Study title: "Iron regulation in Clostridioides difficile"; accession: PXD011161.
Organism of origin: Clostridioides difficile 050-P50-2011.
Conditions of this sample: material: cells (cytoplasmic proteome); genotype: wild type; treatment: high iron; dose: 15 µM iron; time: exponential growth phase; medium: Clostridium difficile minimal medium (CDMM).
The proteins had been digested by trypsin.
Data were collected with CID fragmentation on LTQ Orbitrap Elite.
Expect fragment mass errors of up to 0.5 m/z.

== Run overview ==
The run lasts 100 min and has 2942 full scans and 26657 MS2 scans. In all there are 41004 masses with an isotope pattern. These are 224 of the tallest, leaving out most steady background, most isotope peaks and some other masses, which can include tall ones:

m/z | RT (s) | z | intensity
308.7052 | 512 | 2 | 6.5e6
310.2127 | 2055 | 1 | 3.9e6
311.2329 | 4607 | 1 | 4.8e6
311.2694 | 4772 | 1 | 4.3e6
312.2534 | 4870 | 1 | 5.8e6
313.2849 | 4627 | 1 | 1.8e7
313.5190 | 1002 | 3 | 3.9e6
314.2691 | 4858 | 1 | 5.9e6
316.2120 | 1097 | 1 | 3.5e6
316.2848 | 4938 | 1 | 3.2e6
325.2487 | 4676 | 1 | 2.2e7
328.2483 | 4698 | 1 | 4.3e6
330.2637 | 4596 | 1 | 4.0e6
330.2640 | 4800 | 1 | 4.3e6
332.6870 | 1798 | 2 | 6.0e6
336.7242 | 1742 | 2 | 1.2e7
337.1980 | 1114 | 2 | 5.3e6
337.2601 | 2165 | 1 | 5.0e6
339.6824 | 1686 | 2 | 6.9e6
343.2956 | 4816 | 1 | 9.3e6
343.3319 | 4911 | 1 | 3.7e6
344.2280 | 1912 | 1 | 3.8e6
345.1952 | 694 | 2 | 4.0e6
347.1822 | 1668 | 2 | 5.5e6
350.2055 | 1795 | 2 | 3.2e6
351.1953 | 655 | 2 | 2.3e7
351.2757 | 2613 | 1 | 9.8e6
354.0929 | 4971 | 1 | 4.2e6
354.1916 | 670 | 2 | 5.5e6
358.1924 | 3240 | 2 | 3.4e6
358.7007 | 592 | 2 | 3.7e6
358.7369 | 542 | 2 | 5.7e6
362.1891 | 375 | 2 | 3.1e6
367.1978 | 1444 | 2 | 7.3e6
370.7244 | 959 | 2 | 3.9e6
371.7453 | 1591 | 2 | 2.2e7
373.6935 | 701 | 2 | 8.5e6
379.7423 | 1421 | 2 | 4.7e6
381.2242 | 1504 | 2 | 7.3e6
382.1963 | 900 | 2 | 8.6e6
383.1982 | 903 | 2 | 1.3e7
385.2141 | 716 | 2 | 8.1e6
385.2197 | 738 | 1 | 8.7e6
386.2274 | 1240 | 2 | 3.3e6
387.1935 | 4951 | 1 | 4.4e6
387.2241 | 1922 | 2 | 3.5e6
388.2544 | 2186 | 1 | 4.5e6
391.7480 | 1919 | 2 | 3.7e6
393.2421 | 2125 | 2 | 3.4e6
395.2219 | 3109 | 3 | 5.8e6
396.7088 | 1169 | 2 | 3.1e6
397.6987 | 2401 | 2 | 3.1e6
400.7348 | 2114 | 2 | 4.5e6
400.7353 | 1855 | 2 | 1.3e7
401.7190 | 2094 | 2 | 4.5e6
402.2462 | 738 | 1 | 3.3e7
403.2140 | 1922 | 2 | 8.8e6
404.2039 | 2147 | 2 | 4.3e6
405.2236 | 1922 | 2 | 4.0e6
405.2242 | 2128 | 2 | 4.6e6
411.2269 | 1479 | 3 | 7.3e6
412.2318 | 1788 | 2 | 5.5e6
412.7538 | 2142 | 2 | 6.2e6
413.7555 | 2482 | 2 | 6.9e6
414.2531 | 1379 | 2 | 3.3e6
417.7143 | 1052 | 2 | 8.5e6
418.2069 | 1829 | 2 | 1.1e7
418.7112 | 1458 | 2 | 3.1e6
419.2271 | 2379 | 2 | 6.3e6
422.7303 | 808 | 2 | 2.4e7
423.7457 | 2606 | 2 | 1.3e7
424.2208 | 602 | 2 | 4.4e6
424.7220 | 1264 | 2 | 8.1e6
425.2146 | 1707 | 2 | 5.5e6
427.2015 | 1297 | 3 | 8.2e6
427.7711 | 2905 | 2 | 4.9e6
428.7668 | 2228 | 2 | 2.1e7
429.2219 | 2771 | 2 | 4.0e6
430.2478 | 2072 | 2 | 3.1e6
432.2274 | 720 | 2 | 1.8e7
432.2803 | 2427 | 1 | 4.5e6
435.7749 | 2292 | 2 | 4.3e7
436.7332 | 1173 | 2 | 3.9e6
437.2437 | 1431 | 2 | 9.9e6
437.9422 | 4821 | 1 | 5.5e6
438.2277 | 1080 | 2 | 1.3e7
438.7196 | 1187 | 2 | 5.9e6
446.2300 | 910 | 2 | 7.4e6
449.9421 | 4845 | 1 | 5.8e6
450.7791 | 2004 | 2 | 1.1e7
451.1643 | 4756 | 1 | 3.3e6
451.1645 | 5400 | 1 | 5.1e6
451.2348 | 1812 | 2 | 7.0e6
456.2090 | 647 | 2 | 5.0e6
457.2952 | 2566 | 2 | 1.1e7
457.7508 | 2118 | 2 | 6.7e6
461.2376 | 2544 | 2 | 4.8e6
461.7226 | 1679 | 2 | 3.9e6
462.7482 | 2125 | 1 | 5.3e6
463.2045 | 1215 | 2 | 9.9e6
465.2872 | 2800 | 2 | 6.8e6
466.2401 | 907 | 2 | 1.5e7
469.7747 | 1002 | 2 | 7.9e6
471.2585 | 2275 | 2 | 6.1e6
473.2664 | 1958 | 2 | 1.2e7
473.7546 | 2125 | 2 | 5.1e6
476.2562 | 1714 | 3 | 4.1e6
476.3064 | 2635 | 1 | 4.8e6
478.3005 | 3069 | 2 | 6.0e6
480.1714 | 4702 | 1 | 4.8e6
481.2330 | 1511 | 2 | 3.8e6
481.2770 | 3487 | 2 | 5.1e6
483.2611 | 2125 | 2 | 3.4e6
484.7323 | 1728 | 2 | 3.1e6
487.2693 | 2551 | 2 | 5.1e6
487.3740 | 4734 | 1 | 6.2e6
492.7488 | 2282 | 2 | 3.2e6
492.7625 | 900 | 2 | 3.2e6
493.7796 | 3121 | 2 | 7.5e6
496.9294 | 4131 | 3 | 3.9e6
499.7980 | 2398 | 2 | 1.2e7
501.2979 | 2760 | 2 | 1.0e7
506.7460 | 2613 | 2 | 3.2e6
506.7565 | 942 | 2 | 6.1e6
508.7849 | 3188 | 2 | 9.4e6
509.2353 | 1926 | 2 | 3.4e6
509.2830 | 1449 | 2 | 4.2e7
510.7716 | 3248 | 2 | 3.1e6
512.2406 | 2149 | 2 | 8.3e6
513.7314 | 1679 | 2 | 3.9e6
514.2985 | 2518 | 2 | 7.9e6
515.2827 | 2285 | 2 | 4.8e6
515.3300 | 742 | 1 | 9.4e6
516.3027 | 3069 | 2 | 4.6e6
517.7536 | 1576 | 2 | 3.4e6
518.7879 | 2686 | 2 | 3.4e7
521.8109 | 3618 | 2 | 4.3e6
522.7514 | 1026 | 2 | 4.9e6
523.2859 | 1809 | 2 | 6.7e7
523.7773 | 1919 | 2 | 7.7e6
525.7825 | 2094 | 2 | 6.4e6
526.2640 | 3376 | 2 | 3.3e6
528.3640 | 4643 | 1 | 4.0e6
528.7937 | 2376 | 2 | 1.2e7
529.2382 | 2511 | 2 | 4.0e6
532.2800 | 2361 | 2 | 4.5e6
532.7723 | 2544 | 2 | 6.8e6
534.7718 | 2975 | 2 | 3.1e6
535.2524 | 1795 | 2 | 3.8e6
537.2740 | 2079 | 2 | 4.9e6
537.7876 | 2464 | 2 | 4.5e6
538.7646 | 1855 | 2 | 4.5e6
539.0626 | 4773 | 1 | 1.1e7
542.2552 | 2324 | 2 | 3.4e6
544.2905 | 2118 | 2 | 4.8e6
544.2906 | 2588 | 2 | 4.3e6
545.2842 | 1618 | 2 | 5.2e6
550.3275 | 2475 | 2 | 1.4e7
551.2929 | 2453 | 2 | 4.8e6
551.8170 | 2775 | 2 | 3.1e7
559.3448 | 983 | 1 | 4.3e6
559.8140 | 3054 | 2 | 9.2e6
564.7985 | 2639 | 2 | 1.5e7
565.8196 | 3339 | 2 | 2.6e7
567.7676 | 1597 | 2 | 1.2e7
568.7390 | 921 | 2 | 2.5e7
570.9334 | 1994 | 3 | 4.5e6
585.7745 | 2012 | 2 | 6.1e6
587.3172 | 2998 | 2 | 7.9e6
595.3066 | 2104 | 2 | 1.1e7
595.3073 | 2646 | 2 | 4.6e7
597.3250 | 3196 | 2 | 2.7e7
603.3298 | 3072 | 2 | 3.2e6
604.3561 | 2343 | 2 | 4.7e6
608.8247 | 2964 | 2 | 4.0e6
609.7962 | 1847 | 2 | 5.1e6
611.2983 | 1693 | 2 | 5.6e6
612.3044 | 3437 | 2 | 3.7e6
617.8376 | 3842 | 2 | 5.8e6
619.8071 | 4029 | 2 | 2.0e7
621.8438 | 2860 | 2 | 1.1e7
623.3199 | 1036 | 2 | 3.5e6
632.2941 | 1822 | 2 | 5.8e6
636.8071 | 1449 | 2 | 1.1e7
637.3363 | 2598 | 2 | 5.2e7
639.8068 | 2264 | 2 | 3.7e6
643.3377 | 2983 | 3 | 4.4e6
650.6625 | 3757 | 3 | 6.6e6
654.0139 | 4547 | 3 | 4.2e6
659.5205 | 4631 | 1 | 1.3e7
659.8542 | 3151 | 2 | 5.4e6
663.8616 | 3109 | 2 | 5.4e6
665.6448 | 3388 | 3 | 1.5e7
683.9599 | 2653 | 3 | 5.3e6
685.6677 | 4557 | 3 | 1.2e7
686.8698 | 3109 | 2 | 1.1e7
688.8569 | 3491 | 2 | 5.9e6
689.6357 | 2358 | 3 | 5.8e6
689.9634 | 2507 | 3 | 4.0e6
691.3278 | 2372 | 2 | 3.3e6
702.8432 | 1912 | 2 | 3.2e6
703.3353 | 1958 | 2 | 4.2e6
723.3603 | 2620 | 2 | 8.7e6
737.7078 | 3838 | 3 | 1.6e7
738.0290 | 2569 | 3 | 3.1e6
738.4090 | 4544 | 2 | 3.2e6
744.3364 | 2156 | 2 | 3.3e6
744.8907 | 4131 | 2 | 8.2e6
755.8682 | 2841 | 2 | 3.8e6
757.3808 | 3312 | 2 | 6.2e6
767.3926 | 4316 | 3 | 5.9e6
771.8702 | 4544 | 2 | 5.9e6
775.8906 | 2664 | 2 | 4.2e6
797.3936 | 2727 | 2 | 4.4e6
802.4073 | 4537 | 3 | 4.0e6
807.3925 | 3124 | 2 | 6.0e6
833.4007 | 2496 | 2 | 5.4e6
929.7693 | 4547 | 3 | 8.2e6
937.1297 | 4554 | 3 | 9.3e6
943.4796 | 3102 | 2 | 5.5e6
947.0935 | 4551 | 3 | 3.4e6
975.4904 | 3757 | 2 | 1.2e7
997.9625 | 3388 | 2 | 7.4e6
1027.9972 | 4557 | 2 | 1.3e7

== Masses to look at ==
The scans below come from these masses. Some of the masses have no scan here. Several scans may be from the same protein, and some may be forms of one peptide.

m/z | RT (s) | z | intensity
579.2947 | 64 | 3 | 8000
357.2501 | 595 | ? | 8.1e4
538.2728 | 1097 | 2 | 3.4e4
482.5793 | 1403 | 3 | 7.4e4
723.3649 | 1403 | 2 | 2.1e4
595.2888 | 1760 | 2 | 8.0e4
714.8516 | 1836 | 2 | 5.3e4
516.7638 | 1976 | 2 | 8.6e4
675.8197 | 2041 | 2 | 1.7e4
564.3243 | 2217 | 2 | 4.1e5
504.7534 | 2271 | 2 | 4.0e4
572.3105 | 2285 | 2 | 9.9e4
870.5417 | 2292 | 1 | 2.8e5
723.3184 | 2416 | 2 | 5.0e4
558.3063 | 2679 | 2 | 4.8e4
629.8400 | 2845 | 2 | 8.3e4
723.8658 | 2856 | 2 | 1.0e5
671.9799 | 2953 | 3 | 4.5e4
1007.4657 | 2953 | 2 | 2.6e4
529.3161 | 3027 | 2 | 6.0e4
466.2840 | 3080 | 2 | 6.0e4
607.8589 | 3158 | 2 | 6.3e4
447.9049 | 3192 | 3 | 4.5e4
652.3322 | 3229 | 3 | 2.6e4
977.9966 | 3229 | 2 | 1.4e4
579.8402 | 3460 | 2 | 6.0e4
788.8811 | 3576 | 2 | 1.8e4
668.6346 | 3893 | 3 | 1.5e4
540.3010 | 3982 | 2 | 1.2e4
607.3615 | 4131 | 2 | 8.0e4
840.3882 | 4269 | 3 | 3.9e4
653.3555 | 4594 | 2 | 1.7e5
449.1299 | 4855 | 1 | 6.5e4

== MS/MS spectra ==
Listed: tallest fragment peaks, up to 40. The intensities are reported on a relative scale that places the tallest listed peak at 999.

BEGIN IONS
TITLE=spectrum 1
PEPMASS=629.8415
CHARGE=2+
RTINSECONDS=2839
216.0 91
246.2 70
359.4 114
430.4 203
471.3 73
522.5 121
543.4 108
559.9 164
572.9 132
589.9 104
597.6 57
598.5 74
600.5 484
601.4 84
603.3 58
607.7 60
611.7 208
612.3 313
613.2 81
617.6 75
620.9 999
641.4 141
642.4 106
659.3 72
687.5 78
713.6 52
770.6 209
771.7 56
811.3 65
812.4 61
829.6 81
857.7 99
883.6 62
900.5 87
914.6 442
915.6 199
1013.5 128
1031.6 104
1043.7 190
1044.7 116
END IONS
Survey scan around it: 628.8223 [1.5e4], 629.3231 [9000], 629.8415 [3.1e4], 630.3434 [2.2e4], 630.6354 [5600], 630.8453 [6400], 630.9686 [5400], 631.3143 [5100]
Top hit: NTEGSGLGLAIAR (prob. 99%)
Source protein: histidine kinase (phoR_2, A0AB74Q9S7)
What each peak is:
- y2, 246.2
- y3, 359.4
- y4, 430.4
- b5-H2O, 471.3
- y11²⁺, 522.5
- y5, 543.4
- y12²⁺, 572.9
- y6, 600.5
- y6+i, 601.4
- precursor-H2O²⁺, 620.9
- b7-H2O, 641.4
- b7, 659.3
- y7, 713.6
- y8, 770.6
- y8+i, 771.7
- b9, 829.6
- y9, 857.7
- b10-NH3, 883.6
- b10, 900.5
- y10, 914.6
- y10+i, 915.6
- b11, 1013.5
- y11, 1043.7
- y11+i, 1044.7

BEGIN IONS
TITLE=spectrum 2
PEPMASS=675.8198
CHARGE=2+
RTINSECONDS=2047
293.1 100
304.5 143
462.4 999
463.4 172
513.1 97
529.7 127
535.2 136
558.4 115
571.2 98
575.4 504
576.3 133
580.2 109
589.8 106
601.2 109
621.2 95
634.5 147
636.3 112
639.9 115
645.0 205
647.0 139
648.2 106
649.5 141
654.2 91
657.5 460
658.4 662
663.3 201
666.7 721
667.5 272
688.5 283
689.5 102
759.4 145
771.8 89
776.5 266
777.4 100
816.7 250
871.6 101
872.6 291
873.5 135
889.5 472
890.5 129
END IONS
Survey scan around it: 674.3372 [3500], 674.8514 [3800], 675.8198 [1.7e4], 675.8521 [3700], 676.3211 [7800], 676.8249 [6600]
Top hit: M(+31.99)ENQQLLGTER (prob. 90%)
Source protein: Multidrug export protein MepA (KRQ00_002873, A0A9P3TUJ5)
What each peak is:
- b2, 293.1
- y2, 304.5
- y4, 462.4
- y4+i, 463.4
- b4, 535.2
- y5-NH3, 558.4
- y5, 575.4
- y5+i, 576.3
- b5, 663.3
- precursor-H2O²⁺, 666.7
- y6, 688.5
- y6+i, 689.5
- b6-NH3, 759.4
- b6, 776.5
- b6+i, 777.4
- y7, 816.7
- b7-H2O, 871.6
- b7-NH3, 872.6
- b7-NH3+i, 873.5
- b7, 889.5
- b7+i, 890.5

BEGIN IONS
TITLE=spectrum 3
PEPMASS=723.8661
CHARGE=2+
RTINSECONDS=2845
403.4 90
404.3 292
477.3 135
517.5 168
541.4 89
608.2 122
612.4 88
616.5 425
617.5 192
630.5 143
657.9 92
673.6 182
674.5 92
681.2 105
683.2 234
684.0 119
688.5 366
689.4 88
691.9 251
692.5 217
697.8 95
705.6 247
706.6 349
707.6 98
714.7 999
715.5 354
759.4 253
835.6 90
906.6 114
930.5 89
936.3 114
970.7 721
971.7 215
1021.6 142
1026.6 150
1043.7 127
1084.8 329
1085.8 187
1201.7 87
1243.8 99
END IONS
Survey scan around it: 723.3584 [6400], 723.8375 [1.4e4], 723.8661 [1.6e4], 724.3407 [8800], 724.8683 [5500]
Top hit: TNM(+15.99)NPNEIISLGK (prob. 99%)
Source protein: LCP family protein (KRQ00_003068, A0A9P4DAI6)
What each peak is:
- y4, 404.3
- b4, 477.3
- y5, 517.5
- y11²⁺, 616.5
- y6, 630.5
- y12²⁺, 673.6
- b6, 688.5
- b6+i, 689.4
- precursor-H2O²⁺, 714.7
- b8, 930.5
- y9, 970.7
- y9+i, 971.7
- b9-NH3, 1026.6
- b9, 1043.7
- y10, 1084.8
- y10+i, 1085.8
- b11, 1243.8

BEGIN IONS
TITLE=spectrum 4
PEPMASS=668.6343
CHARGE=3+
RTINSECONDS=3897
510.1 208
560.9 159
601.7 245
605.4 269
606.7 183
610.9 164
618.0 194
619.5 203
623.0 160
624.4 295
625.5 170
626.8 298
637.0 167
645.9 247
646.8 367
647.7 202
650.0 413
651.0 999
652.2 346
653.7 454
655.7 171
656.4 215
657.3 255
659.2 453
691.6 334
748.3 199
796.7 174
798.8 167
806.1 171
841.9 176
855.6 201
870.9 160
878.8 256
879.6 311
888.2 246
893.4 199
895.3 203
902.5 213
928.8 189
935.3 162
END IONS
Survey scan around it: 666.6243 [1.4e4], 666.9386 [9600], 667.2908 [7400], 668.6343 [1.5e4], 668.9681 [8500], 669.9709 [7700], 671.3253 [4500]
Top hit: ANLEFQKYEEEITNM(+15.99)E (prob. 30%); or none of these (prob. 70%)
Source protein: histidine kinase (phoR_2, A0AB74Q9S7), if the peptide is right
What each peak is:
- y4, 510.1
- b10²⁺, 626.8
- b11²⁺, 691.6
- b14²⁺, 855.6

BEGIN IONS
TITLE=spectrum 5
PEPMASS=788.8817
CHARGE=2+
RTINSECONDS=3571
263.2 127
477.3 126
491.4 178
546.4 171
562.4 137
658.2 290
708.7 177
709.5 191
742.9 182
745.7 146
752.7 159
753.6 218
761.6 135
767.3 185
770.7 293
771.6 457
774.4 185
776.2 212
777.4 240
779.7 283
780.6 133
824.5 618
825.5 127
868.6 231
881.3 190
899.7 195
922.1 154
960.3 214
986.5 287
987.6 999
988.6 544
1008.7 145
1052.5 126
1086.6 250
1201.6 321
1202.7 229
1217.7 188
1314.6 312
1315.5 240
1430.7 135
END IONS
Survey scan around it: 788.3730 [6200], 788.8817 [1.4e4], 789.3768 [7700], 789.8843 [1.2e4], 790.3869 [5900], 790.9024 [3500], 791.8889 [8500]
Top hit: VYIDVYDYGENVK (prob. 99%)
Source protein: histidine kinase (phoR_2, A0AB74Q9S7)
What each peak is:
- b2, 263.2
- b4, 491.4
- y5, 546.4
- a5, 562.4
- y11²⁺, 658.2
- y6, 709.5
- b6, 753.6
- y7, 824.5
- y7+i, 825.5
- b7, 868.6
- y8, 987.6
- y8+i, 988.6
- y9, 1086.6
- y10, 1201.6
- y10+i, 1202.7
- b10, 1217.7
- y11, 1314.6
- y11+i, 1315.5
- b12, 1430.7

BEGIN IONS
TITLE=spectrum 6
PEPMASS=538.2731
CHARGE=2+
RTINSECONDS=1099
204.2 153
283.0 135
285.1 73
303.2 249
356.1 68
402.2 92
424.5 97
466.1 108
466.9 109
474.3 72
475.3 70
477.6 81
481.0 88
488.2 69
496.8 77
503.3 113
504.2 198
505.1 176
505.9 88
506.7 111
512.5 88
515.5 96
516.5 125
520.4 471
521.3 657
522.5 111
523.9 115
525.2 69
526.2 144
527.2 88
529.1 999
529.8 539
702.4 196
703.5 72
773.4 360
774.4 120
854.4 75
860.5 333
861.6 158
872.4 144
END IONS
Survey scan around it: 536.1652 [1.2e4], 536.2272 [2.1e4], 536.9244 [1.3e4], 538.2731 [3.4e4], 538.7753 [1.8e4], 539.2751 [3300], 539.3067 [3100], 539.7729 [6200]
Top hit: SGASANDAVVGK (prob. 99%)
Source protein: C40 family peptidase (KRQ00_003065, A0A9P3U2I8)
What each peak is:
- y2, 204.2
- b4-H2O, 285.1
- y3 or b4, 303.2
- b5-H2O, 356.1
- y4, 402.2
- b6, 488.2
- precursor-H2O²⁺, 529.1
- y7, 702.4
- y7+i, 703.5
- y8, 773.4
- y8+i, 774.4
- b10-H2O, 854.4
- y9, 860.5
- y9+i, 861.6
- b10, 872.4

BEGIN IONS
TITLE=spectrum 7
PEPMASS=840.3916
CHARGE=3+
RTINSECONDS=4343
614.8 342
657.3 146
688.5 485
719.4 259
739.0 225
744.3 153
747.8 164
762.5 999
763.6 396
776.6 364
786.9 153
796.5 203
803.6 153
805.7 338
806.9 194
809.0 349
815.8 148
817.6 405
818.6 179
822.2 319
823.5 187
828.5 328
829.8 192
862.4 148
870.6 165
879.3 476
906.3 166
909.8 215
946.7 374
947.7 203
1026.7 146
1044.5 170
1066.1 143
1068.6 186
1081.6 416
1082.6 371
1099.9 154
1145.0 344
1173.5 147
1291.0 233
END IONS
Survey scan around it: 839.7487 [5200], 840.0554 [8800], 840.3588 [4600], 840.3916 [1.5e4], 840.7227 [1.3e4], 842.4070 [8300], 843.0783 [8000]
Top hit: no confident match

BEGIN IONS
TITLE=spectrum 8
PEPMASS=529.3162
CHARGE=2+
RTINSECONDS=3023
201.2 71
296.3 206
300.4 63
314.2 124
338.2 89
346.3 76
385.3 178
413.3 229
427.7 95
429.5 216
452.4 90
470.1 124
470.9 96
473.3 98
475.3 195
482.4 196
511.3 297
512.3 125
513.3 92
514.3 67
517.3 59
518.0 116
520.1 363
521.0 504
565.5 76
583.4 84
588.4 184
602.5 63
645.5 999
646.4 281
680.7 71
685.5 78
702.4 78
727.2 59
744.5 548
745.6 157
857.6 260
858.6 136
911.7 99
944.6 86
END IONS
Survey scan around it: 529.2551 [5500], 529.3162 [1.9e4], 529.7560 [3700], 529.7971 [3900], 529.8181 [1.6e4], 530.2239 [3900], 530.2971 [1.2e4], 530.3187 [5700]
Top hit: ISIVGLEAQK (prob. 99%)
Source protein: V-type ATP synthase subunit I (KRM00_000384, A0AAJ5TF65)
What each peak is:
- b2, 201.2
- b3-H2O, 296.3
- b3 or y6-H2O²⁺, 314.2
- y3, 346.3
- a4, 385.3
- b4, 413.3
- y8²⁺, 429.5
- b5-H2O, 452.4
- y4, 475.3
- precursor-H2O²⁺, 520.1
- b6-H2O, 565.5
- b6, 583.4
- y5, 588.4
- y6, 645.5
- y6+i, 646.4
- y7, 744.5
- y7+i, 745.6
- y8, 857.6
- y8+i, 858.6
- b9, 911.7
- y9, 944.6

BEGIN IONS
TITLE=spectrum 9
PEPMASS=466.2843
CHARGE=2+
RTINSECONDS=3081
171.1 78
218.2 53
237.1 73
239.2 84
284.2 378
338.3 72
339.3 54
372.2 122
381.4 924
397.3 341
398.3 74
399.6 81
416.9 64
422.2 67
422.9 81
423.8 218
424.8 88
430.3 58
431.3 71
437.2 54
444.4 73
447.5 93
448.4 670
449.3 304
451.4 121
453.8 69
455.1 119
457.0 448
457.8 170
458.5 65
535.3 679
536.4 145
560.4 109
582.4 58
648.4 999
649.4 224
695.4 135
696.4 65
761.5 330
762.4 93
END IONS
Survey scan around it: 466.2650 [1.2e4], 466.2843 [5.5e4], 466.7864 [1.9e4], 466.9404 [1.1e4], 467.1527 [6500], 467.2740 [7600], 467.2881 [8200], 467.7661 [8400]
Top hit: GLILYPGAK (prob. 99%)
Source protein: Lysophospholipase (SAMEA1710456_02649, A0AAX3H6U2)
What each peak is:
- b2, 171.1
- y2, 218.2
- b3, 284.2
- y4, 372.2
- y7²⁺, 381.4
- b4, 397.3
- b4+i, 398.3
- precursor-H2O²⁺, 457.0
- y5, 535.3
- y5+i, 536.4
- b5, 560.4
- y6, 648.4
- y6+i, 649.4
- y7, 761.5
- y7+i, 762.4

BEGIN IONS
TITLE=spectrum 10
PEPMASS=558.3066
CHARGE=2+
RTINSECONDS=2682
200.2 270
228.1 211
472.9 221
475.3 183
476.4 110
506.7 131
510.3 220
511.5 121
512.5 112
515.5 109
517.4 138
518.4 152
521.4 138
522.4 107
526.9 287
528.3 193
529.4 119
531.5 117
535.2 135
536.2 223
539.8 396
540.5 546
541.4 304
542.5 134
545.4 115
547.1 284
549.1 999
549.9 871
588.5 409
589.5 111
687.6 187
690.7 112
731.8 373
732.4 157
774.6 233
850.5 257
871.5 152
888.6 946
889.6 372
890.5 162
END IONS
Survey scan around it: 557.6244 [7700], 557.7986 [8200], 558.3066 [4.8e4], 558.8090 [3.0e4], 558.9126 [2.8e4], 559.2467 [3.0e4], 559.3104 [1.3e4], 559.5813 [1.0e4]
Top hit: NINSVIDNVK (prob. 99%)
Source protein: L-aspartate oxidase (nadB, A0AAX3GXS3)
What each peak is:
- a2, 200.2
- b2, 228.1
- y4, 475.3
- b5-H2O, 510.3
- b5, 528.3
- precursor-H2O²⁺, 549.1
- y5, 588.5
- y5+i, 589.5
- y6, 687.6
- y7, 774.6
- y8-NH3, 871.5
- y8, 888.6
- y8+i, 889.6

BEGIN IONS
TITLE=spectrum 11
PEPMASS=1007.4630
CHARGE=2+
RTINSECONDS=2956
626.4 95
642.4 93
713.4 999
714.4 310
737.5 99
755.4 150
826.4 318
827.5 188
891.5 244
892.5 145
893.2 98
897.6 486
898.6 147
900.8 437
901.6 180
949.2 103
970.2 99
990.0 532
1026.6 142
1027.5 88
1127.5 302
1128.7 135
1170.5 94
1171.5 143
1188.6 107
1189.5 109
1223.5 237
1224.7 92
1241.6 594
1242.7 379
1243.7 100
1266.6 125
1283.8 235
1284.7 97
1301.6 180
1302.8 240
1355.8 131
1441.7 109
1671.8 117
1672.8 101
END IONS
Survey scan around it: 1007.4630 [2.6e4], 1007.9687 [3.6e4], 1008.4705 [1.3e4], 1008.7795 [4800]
Top hit: TIQDDSINTEALSSNDYK (prob. 99%)
Source protein: LCP family protein (KRQ00_003068, A0A9P4DAI6)
What each peak is:
- y5, 626.4
- b6-H2O, 642.4
- y6, 713.4
- y6+i, 714.4
- b7-H2O, 755.4
- y7, 826.4
- y7+i, 827.5
- y16-H2O²⁺, 891.5
- y8, 897.6
- y8+i, 898.6
- y16²⁺, 900.8
- y9, 1026.6
- y9+i, 1027.5
- y10, 1127.5
- y10+i, 1128.7
- b11-H2O, 1170.5
- b11-NH3, 1171.5
- b11, 1188.6
- y11-H2O, 1223.5
- y11-H2O+i, 1224.7
- y11, 1241.6
- y11+i, 1242.7
- b12, 1301.6
- y13, 1441.7
- y15, 1671.8
- y15+i, 1672.8

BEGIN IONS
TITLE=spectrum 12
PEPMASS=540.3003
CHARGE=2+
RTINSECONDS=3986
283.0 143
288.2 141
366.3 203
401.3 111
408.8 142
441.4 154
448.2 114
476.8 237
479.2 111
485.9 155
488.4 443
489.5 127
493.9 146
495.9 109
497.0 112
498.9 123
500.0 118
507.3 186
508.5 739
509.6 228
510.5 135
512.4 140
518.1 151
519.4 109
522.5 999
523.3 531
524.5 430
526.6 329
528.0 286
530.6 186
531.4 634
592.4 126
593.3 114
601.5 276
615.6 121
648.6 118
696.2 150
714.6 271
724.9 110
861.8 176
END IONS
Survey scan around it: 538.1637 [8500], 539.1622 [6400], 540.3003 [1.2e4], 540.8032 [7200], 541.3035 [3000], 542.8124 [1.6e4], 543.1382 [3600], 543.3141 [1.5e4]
Top hit: M(+15.99)AM(+15.99)LLSLLR (prob. 99%)
Source protein: Multidrug export protein MepA (KRQ00_002873, A0A9P3TUJ5)
What each peak is:
- y2, 288.2
- b3, 366.3
- y3, 401.3
- y4, 488.4
- y4+i, 489.5
- precursor-H2O²⁺, 531.4
- b5, 592.4
- y5, 601.5
- y6, 714.6
- y7, 861.8

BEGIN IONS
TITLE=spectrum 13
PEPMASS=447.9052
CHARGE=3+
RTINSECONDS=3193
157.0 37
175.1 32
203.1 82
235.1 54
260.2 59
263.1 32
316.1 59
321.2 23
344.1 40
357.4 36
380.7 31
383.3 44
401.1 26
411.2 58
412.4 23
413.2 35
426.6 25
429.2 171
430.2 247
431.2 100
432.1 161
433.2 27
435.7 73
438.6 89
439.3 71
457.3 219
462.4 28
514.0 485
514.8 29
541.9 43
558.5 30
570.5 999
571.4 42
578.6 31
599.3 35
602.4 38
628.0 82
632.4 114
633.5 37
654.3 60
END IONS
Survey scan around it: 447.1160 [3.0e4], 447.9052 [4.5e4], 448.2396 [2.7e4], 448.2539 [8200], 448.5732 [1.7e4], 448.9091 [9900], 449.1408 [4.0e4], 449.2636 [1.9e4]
Top hit: SDLITNVSHDLK (prob. 95%)
Source protein: histidine kinase (phoR_2, A0AB74Q9S7)
What each peak is:
- a2, 175.1
- b2, 203.1
- y2, 260.2
- b3, 316.1
- b4-H2O, 411.2
- b4, 429.2
- y8²⁺, 457.3
- y9²⁺, 514.0
- b10²⁺, 541.9
- y10²⁺, 570.5
- y5, 599.3
- y11²⁺, 628.0

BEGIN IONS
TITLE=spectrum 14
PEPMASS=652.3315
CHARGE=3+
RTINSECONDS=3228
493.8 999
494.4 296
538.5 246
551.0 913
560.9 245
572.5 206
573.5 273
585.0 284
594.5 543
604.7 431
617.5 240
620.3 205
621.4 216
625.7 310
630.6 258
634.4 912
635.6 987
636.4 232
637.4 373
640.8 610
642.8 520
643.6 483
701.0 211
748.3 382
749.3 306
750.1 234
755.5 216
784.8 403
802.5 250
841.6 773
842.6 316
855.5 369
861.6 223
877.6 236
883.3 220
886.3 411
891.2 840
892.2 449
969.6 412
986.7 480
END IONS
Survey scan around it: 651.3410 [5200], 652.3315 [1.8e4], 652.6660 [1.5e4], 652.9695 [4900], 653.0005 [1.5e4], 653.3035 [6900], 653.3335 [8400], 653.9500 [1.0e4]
Top hit: AIANSDLGLNPSNDGEVIR (prob. 90%)
Source protein: Ribosome-recycling factor (frr, Q185S5)
What each peak is:
- y9²⁺, 493.8
- y10²⁺, 551.0
- b6, 572.5
- y5, 573.5
- b13²⁺, 634.4
- y7, 802.5
- b9, 855.5
- y17²⁺, 886.3
- b18²⁺, 891.2
- b10, 969.6
- y9, 986.7

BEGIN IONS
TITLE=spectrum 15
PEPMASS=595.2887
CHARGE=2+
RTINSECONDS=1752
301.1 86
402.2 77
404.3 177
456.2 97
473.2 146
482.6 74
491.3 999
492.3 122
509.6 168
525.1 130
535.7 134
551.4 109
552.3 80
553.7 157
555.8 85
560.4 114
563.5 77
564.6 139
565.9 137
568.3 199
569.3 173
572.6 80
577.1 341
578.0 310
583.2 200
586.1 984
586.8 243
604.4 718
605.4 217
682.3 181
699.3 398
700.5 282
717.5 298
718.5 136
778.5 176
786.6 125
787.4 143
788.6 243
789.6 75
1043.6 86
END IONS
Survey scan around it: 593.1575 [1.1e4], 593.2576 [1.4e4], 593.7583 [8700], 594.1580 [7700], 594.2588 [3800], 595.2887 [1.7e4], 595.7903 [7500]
Top hit: GDNDAIISQEK (prob. 99%)
Source protein: Lysophospholipase (SAMEA1710456_02649, A0AAX3H6U2)
What each peak is:
- b4, 402.2
- y3, 404.3
- b5-NH3, 456.2
- b5, 473.2
- y4, 491.3
- y4+i, 492.3
- y9²⁺, 509.6
- b6-H2O, 568.3
- precursor-H2O²⁺, 586.1
- y5, 604.4
- y5+i, 605.4
- b7-NH3, 682.3
- b7, 699.3
- y6, 717.5
- y6+i, 718.5
- y7, 788.6
- y7+i, 789.6
- b10, 1043.6

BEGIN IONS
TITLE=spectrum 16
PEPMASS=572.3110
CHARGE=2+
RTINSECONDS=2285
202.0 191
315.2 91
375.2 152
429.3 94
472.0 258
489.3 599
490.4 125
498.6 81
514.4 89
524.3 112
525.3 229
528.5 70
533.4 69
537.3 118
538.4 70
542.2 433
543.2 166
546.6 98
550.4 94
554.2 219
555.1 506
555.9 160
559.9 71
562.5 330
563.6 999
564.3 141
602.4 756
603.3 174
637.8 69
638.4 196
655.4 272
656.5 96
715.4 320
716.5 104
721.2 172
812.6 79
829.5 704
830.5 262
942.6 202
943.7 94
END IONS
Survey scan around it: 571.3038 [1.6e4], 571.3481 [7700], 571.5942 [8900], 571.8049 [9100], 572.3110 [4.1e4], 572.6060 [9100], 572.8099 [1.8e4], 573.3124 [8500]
Top hit: SNINLLNNNK (prob. 99%)
Source protein: V-type ATP synthase subunit I (KRM00_000384, A0AAJ5TF65)
What each peak is:
- b2, 202.0
- b3, 315.2
- y3, 375.2
- b4, 429.3
- y8²⁺, 472.0
- y4, 489.3
- y4+i, 490.4
- a5, 514.4
- b5-H2O, 524.3
- b5-NH3, 525.3
- b5, 542.2
- b5+i, 543.2
- precursor-H2O²⁺, 563.6
- y5, 602.4
- y5+i, 603.3
- b6-NH3, 638.4
- b6, 655.4
- b6+i, 656.5
- y6, 715.4
- y6+i, 716.5
- y7-NH3, 812.6
- y7, 829.5
- y7+i, 830.5
- y8, 942.6
- y8+i, 943.7

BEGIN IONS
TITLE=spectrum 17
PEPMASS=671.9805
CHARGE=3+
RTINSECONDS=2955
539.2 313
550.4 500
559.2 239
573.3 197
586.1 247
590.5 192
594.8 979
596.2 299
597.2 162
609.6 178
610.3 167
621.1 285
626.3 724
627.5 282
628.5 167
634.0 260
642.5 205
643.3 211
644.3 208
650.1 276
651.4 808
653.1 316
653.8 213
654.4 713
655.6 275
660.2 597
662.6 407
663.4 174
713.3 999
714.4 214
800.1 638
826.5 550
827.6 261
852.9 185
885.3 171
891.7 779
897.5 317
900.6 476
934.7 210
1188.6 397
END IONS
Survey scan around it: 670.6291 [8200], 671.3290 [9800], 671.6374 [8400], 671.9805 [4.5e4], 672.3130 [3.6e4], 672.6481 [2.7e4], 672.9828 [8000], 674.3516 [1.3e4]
Same neutral mass as scan 11, at another charge and at about the same time. Shared peaks include scan 11's b11, y5, y6, y7, y8 and y16²⁺.
Top hit: TIQDDSINTEALSSNDYK (prob. 99%)
Source protein: LCP family protein (KRQ00_003068, A0A9P4DAI6)
What each peak is:
- y4, 539.2
- b10-H2O²⁺, 550.4
- b10²⁺, 559.2
- b5, 573.3
- b11²⁺, 594.8
- y5, 626.3
- b12-H2O²⁺, 642.5
- b12²⁺, 651.4
- b6, 660.2
- y6, 713.3
- y6+i, 714.4
- y7, 826.5
- y7+i, 827.6
- b16²⁺, 852.9
- y8, 897.5
- y16²⁺, 900.6
- b17²⁺, 934.7
- b11, 1188.6

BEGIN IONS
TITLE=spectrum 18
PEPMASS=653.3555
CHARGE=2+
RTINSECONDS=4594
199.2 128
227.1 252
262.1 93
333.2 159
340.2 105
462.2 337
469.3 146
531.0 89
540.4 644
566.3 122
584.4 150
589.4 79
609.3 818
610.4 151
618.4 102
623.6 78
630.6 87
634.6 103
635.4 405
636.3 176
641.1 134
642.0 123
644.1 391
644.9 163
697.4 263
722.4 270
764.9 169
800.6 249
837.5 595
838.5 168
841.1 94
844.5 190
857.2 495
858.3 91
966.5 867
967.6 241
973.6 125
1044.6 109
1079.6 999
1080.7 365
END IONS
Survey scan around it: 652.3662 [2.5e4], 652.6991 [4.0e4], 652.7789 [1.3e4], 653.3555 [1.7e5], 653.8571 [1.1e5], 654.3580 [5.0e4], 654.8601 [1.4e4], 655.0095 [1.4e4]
Top hit: LLIEDLFEASR (prob. 99%)
Source protein: histidine kinase (phoR_2, A0AB74Q9S7)
What each peak is:
- a2, 199.2
- b2, 227.1
- y2, 262.1
- y3, 333.2
- b3, 340.2
- y4, 462.2
- b4, 469.3
- y9²⁺, 540.4
- b5-H2O, 566.3
- b5, 584.4
- y5, 609.3
- y5+i, 610.4
- precursor-H2O²⁺, 644.1
- b6, 697.4
- y6, 722.4
- y7, 837.5
- y7+i, 838.5
- b7, 844.5
- y8, 966.5
- y8+i, 967.6
- b8, 973.6
- b9, 1044.6
- y9, 1079.6
- y9+i, 1080.7

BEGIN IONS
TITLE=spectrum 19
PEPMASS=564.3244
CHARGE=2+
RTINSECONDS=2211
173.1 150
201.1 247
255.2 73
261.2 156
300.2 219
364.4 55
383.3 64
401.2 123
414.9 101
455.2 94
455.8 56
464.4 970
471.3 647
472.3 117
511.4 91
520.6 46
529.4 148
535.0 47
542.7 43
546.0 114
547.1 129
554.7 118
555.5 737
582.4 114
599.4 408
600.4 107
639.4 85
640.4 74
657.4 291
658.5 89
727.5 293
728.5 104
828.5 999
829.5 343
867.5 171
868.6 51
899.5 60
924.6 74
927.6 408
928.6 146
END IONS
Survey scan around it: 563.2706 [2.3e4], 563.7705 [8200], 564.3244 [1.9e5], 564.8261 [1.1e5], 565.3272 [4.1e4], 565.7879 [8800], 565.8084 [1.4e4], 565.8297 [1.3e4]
Top hit: LDEIQAGLLR (prob. 70%); or none of these (prob. 30%)
Source protein: Glutamine--scyllo-inositol transaminase (arnB, A0AB74QG62), if the peptide is right
What each peak is:
- a2, 201.1
- y3-H2O, 383.3
- y3, 401.2
- b4, 471.3
- b4+i, 472.3
- y5, 529.4
- precursor-H2O²⁺, 555.5
- b5-NH3, 582.4
- b5, 599.4
- b5+i, 600.4
- y6, 657.4
- y6+i, 658.5
- b7, 727.5
- b7+i, 728.5
- y8, 899.5

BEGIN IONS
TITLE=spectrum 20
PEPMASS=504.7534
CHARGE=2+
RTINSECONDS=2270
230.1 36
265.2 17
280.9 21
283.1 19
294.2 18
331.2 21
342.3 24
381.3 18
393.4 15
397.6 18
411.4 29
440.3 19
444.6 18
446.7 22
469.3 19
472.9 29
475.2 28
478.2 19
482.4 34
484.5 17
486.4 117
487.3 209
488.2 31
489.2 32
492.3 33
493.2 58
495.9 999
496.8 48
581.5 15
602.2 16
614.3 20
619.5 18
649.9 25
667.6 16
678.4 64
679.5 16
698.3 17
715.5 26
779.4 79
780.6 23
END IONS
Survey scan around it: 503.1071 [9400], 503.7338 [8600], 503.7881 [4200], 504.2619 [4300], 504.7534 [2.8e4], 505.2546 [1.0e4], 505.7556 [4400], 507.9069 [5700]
Top hit: DNTGEVVFK (prob. 65%); or none of these (prob. 35%)
Source protein: L-aspartate oxidase (nadB, A0AAX3GXS3), if the peptide is right
What each peak is:
- b2, 230.1
- b3, 331.2
- y4, 492.3
- precursor-H2O²⁺, 495.9
- y6, 678.4
- y6+i, 679.5
- b7, 715.5
- y7, 779.4
- y7+i, 780.6

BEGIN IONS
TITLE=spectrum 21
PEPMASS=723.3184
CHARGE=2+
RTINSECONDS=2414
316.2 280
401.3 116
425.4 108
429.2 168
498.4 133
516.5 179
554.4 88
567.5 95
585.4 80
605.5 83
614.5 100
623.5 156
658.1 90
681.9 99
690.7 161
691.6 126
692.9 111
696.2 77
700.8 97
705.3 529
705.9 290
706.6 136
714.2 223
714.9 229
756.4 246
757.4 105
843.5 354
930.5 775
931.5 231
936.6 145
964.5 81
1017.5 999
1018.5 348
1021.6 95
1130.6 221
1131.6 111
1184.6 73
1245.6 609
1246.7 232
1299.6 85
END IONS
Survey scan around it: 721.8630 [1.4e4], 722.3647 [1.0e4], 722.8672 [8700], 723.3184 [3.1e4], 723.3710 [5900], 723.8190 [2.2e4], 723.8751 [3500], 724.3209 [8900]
Top hit: SIDLSSSDSEYDK (prob. 99%)
Source protein: histidine kinase (phoR_2, A0AB74Q9S7)
What each peak is:
- b3, 316.2
- a4, 401.3
- y3, 425.4
- b4, 429.2
- b5-H2O, 498.4
- b5, 516.5
- y4, 554.4
- b6-H2O, 585.4
- y11²⁺, 623.5
- y6, 756.4
- y6+i, 757.4
- y7, 843.5
- y8, 930.5
- y8+i, 931.5
- y9, 1017.5
- y9+i, 1018.5
- b10, 1021.6
- y10, 1130.6
- y10+i, 1131.6
- b11, 1184.6
- y11, 1245.6
- y11+i, 1246.7
- b12, 1299.6

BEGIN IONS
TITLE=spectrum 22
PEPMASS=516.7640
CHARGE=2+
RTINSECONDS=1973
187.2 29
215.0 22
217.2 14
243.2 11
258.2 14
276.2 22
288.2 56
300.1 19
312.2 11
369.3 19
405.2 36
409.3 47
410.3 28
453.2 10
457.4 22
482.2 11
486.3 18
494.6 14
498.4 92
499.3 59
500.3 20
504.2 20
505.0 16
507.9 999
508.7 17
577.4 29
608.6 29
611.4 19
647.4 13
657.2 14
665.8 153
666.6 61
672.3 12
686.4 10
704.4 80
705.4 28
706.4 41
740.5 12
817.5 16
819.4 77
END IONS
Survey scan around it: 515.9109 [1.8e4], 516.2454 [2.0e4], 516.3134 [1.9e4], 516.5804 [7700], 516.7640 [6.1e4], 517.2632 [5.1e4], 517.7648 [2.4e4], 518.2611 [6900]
Top hit: QSIGELEEK (prob. 99%)
Source protein: histidine kinase (phoR_2, A0AB74Q9S7)
What each peak is:
- y2, 276.2
- y3, 405.2
- y7²⁺, 409.3
- b5-NH3, 498.4
- precursor-H2O²⁺, 507.9
- y6, 704.4
- y6+i, 705.4

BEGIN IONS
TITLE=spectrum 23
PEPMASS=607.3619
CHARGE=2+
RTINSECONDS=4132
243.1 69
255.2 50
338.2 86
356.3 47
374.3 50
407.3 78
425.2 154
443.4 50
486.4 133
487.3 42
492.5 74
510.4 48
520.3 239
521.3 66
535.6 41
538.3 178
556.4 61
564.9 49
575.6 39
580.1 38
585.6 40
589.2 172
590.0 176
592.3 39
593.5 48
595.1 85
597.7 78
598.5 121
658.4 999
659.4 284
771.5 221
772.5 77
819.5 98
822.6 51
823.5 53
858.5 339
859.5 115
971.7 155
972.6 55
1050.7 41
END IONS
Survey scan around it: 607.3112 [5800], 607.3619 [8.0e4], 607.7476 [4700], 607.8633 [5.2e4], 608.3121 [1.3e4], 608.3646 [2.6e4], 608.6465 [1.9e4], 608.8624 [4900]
Top hit: ELLSIGNLNLK (prob. 99%)
Source protein: LCP family protein (KRQ00_003068, A0A9P4DAI6)
What each peak is:
- b2, 243.1
- b3-H2O, 338.2
- y3, 374.3
- b4-H2O, 425.2
- b4, 443.4
- y9²⁺, 486.4
- y4, 487.3
- b5-H2O, 538.3
- b5, 556.4
- precursor-H2O²⁺, 598.5
- y6, 658.4
- y6+i, 659.4
- y7, 771.5
- y7+i, 772.5
- b8-H2O, 822.6
- b8-NH3, 823.5
- y8, 858.5
- y8+i, 859.5
- y9, 971.7
- y9+i, 972.6
- b10-NH3, 1050.7

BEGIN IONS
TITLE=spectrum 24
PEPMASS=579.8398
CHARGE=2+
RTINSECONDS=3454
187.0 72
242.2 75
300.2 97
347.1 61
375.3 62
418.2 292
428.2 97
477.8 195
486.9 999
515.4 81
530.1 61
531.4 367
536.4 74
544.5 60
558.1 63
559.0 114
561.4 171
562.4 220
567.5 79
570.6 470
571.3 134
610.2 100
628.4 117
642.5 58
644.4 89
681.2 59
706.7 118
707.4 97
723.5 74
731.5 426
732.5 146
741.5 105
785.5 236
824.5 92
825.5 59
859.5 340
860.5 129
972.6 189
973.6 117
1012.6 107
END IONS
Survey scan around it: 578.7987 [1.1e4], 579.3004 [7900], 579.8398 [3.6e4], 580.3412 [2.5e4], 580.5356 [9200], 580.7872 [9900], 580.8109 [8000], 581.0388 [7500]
Top hit: SVIQSLIN(+0.98)GVK (prob. 95%)
Source protein: LCP family protein (KRQ00_003068, A0A9P4DAI6)
What each peak is:
- b2, 187.0
- b3, 300.2
- y4, 418.2
- b4, 428.2
- y9-H2O²⁺, 477.8
- y9²⁺, 486.9
- b5, 515.4
- y5, 531.4
- y10²⁺, 536.4
- precursor-H2O²⁺, 570.6
- b6, 628.4
- y6, 644.4
- b7-H2O, 723.5
- y7, 731.5
- y7+i, 732.5
- b7, 741.5
- y8, 859.5
- y8+i, 860.5
- y9, 972.6
- y9+i, 973.6
- b10, 1012.6

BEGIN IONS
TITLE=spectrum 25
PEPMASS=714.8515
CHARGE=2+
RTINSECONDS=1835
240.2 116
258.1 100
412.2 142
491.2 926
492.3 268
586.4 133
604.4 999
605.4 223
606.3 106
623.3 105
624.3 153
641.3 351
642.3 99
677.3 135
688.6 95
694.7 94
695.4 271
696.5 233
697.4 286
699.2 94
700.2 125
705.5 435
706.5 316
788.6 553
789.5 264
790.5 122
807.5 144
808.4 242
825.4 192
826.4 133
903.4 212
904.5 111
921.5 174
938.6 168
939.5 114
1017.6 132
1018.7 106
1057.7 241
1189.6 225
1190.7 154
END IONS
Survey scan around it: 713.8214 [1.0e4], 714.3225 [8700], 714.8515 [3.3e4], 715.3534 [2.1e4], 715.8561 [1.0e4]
Relative to scan 15, the neutral mass is about 239.13 Da heavier. The peaks in common include scan 15's y4, y5 and y7. Moved by the same mass: that scan's b4 to 641.3 (b6 here), b7 to 938.6 (b9 here).
Top hit: (-17.03)-QKGDNDAIISQEK (prob. 99%)
Source protein: Lysophospholipase (SAMEA1710456_02649, A0AAX3H6U2)
What each peak is:
- b2, 240.2
- b4, 412.2
- y4, 491.2
- y4+i, 492.3
- y5-H2O or y11-H2O²⁺, 586.4
- y5, 604.4
- y5+i, 605.4
- b6-H2O, 623.3
- b6-NH3, 624.3
- b6, 641.3
- b6+i, 642.3
- precursor-H2O²⁺, 705.5
- y7, 788.6
- y7+i, 789.5
- b8-NH3, 808.4
- b8, 825.4
- y8, 903.4
- y8+i, 904.5
- b9-NH3, 921.5
- b9, 938.6
- b9+i, 939.5
- y9, 1017.6
- y9+i, 1018.7
- y11, 1189.6
- y11+i, 1190.7

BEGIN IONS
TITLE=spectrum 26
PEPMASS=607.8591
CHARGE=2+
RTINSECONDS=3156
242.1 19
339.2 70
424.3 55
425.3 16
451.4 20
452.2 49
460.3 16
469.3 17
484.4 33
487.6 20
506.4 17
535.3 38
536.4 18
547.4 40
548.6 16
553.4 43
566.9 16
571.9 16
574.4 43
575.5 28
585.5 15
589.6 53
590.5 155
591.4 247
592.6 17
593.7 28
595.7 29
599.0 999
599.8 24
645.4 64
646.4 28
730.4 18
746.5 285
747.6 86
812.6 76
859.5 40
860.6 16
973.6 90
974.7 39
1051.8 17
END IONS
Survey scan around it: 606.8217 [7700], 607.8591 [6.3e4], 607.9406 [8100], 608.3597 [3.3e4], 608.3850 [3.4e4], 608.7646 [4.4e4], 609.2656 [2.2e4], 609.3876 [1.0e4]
Top hit: QLNITANSIIK (prob. 99%)
Source protein: Lysophospholipase (SAMEA1710456_02649, A0AAX3H6U2)
What each peak is:
- b3-NH3, 339.2
- b4-H2O, 451.4
- b4-NH3, 452.2
- y4, 460.3
- b4, 469.3
- y9²⁺, 487.6
- b5-NH3, 553.4
- y5, 574.4
- precursor-H2O²⁺, 599.0
- y6, 645.4
- y6+i, 646.4
- y7, 746.5
- y7+i, 747.6
- y8, 859.5
- y8+i, 860.6
- y9, 973.6
- y9+i, 974.7

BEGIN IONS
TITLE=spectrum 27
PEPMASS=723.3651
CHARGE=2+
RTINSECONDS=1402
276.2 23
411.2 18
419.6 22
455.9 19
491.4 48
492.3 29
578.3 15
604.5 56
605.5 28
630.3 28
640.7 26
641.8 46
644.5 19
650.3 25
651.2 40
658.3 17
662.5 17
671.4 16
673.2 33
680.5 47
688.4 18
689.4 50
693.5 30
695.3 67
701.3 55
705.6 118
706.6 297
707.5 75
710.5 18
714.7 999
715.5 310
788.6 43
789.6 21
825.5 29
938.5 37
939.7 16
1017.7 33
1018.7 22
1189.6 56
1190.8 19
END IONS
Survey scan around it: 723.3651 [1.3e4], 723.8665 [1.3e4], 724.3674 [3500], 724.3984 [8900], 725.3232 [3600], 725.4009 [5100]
Compared with scan 25, this peptide measures about 17.03 Da heavier. Shared peaks include scan 25's y4, y5, y7, y9 and y11. Moved by the same mass: that scan's b6 to 658.3.
Top hit: QKGDNDAIISQEK (prob. 99%)
Source protein: Lysophospholipase (SAMEA1710456_02649, A0AAX3H6U2)
What each peak is:
- y2, 276.2
- y4, 491.4
- y5, 604.5
- y5+i, 605.5
- a6, 630.3
- b6, 658.3
- precursor-H2O²⁺, 714.7
- y7, 788.6
- y7+i, 789.6
- b8-NH3, 825.5
- y9, 1017.7
- y9+i, 1018.7
- y11, 1189.6
- y11+i, 1190.8

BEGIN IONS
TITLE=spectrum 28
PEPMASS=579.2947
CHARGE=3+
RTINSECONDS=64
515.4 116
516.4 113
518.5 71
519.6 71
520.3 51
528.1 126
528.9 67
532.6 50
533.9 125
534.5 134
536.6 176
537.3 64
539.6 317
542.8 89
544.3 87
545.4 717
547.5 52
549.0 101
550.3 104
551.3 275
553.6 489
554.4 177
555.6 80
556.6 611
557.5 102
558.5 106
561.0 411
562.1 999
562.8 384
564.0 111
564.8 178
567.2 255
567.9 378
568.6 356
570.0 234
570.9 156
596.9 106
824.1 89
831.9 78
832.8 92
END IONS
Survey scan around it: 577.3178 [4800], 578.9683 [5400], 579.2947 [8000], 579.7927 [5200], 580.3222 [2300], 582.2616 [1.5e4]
Top hit: not identified

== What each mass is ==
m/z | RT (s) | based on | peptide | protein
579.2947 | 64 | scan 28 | unknown | -
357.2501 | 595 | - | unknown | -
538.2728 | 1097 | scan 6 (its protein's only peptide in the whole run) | SGASANDAVVGK | C40 family peptidase (A0A9P3U2I8) (rests on one peptide)
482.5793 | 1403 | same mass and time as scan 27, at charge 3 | QKGDNDAIISQEK | Lysophospholipase (A0AAX3H6U2)
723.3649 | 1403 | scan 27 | QKGDNDAIISQEK | Lysophospholipase (A0AAX3H6U2)
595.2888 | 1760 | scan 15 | GDNDAIISQEK | Lysophospholipase (A0AAX3H6U2)
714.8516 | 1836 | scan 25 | (-17.03)-QKGDNDAIISQEK | Lysophospholipase (A0AAX3H6U2)
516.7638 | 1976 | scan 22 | QSIGELEEK | histidine kinase (A0AB74Q9S7)
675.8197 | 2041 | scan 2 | M(+31.99)ENQQLLGTER | Multidrug export protein MepA (A0A9P3TUJ5)
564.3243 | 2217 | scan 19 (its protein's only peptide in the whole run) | LDEIQAGLLR (uncertain) | arnB, if the peptide is right (rests on one peptide)
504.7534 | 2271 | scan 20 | DNTGEVVFK (uncertain) | nadB, if the peptide is right
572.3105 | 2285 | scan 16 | SNINLLNNNK | V-type ATP synthase subunit I (A0AAJ5TF65)
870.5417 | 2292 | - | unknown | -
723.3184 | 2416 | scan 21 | SIDLSSSDSEYDK | histidine kinase (A0AB74Q9S7)
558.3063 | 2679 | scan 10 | NINSVIDNVK | nadB
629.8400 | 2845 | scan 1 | NTEGSGLGLAIAR | histidine kinase (A0AB74Q9S7)
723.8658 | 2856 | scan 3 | TNM(+15.99)NPNEIISLGK | LCP family protein (A0A9P4DAI6)
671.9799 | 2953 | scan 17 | TIQDDSINTEALSSNDYK | LCP family protein (A0A9P4DAI6)
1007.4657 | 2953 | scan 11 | TIQDDSINTEALSSNDYK | LCP family protein (A0A9P4DAI6)
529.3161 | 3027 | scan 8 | ISIVGLEAQK | V-type ATP synthase subunit I (A0AAJ5TF65)
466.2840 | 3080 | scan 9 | GLILYPGAK | Lysophospholipase (A0AAX3H6U2)
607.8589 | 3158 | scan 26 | QLNITANSIIK | Lysophospholipase (A0AAX3H6U2)
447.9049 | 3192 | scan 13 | SDLITNVSHDLK | histidine kinase (A0AB74Q9S7)
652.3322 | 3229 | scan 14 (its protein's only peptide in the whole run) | AIANSDLGLNPSNDGEVIR | frr (rests on one peptide)
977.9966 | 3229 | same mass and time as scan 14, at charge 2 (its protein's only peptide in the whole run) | AIANSDLGLNPSNDGEVIR | frr (rests on one peptide)
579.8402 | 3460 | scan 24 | SVIQSLIN(+0.98)GVK | LCP family protein (A0A9P4DAI6)
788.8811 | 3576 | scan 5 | VYIDVYDYGENVK | histidine kinase (A0AB74Q9S7)
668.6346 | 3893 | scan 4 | ANLEFQKYEEEITNM(+15.99)E (only a guess) | histidine kinase (A0AB74Q9S7), if the peptide is right
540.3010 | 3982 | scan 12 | M(+15.99)AM(+15.99)LLSLLR | Multidrug export protein MepA (A0A9P3TUJ5)
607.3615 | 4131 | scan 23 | ELLSIGNLNLK | LCP family protein (A0A9P4DAI6)
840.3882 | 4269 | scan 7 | unknown | -
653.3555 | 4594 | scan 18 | LLIEDLFEASR | histidine kinase (A0AB74Q9S7)
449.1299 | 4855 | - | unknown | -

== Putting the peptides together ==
- Scans 1, 5, 13, 18, 21 and 22: 6 peptides of histidine kinase (phoR_2, A0AB74Q9S7). These scans cover residues 93-105, 459-470, 510-520, 541-549, 596-608 and 638-650 of its 686 residues. Scan 4 may belong here too.
- Scans 2 and 12: 2 peptides of Multidrug export protein MepA (KRQ00_002873, A0A9P3TUJ5). These scans cover residues 1-11 and 389-397 of its 463 residues.
- Scans 3, 11, 17, 23 and 24: 4 peptides of LCP family protein (KRQ00_003068, A0A9P4DAI6). These scans cover residues 32-49, 222-232 and 252-275 of its 318 residues.
- Scans 8 and 16: 2 peptides of V-type ATP synthase subunit I (KRM00_000384, A0AAJ5TF65). These scans cover residues 9-18 and 122-131 of its 641 residues.
- Scans 9, 15, 25, 26 and 27: 4 peptides of Lysophospholipase (SAMEA1710456_02649, A0AAX3H6U2). These scans cover residues 108-116 and 256-279 of its 285 residues.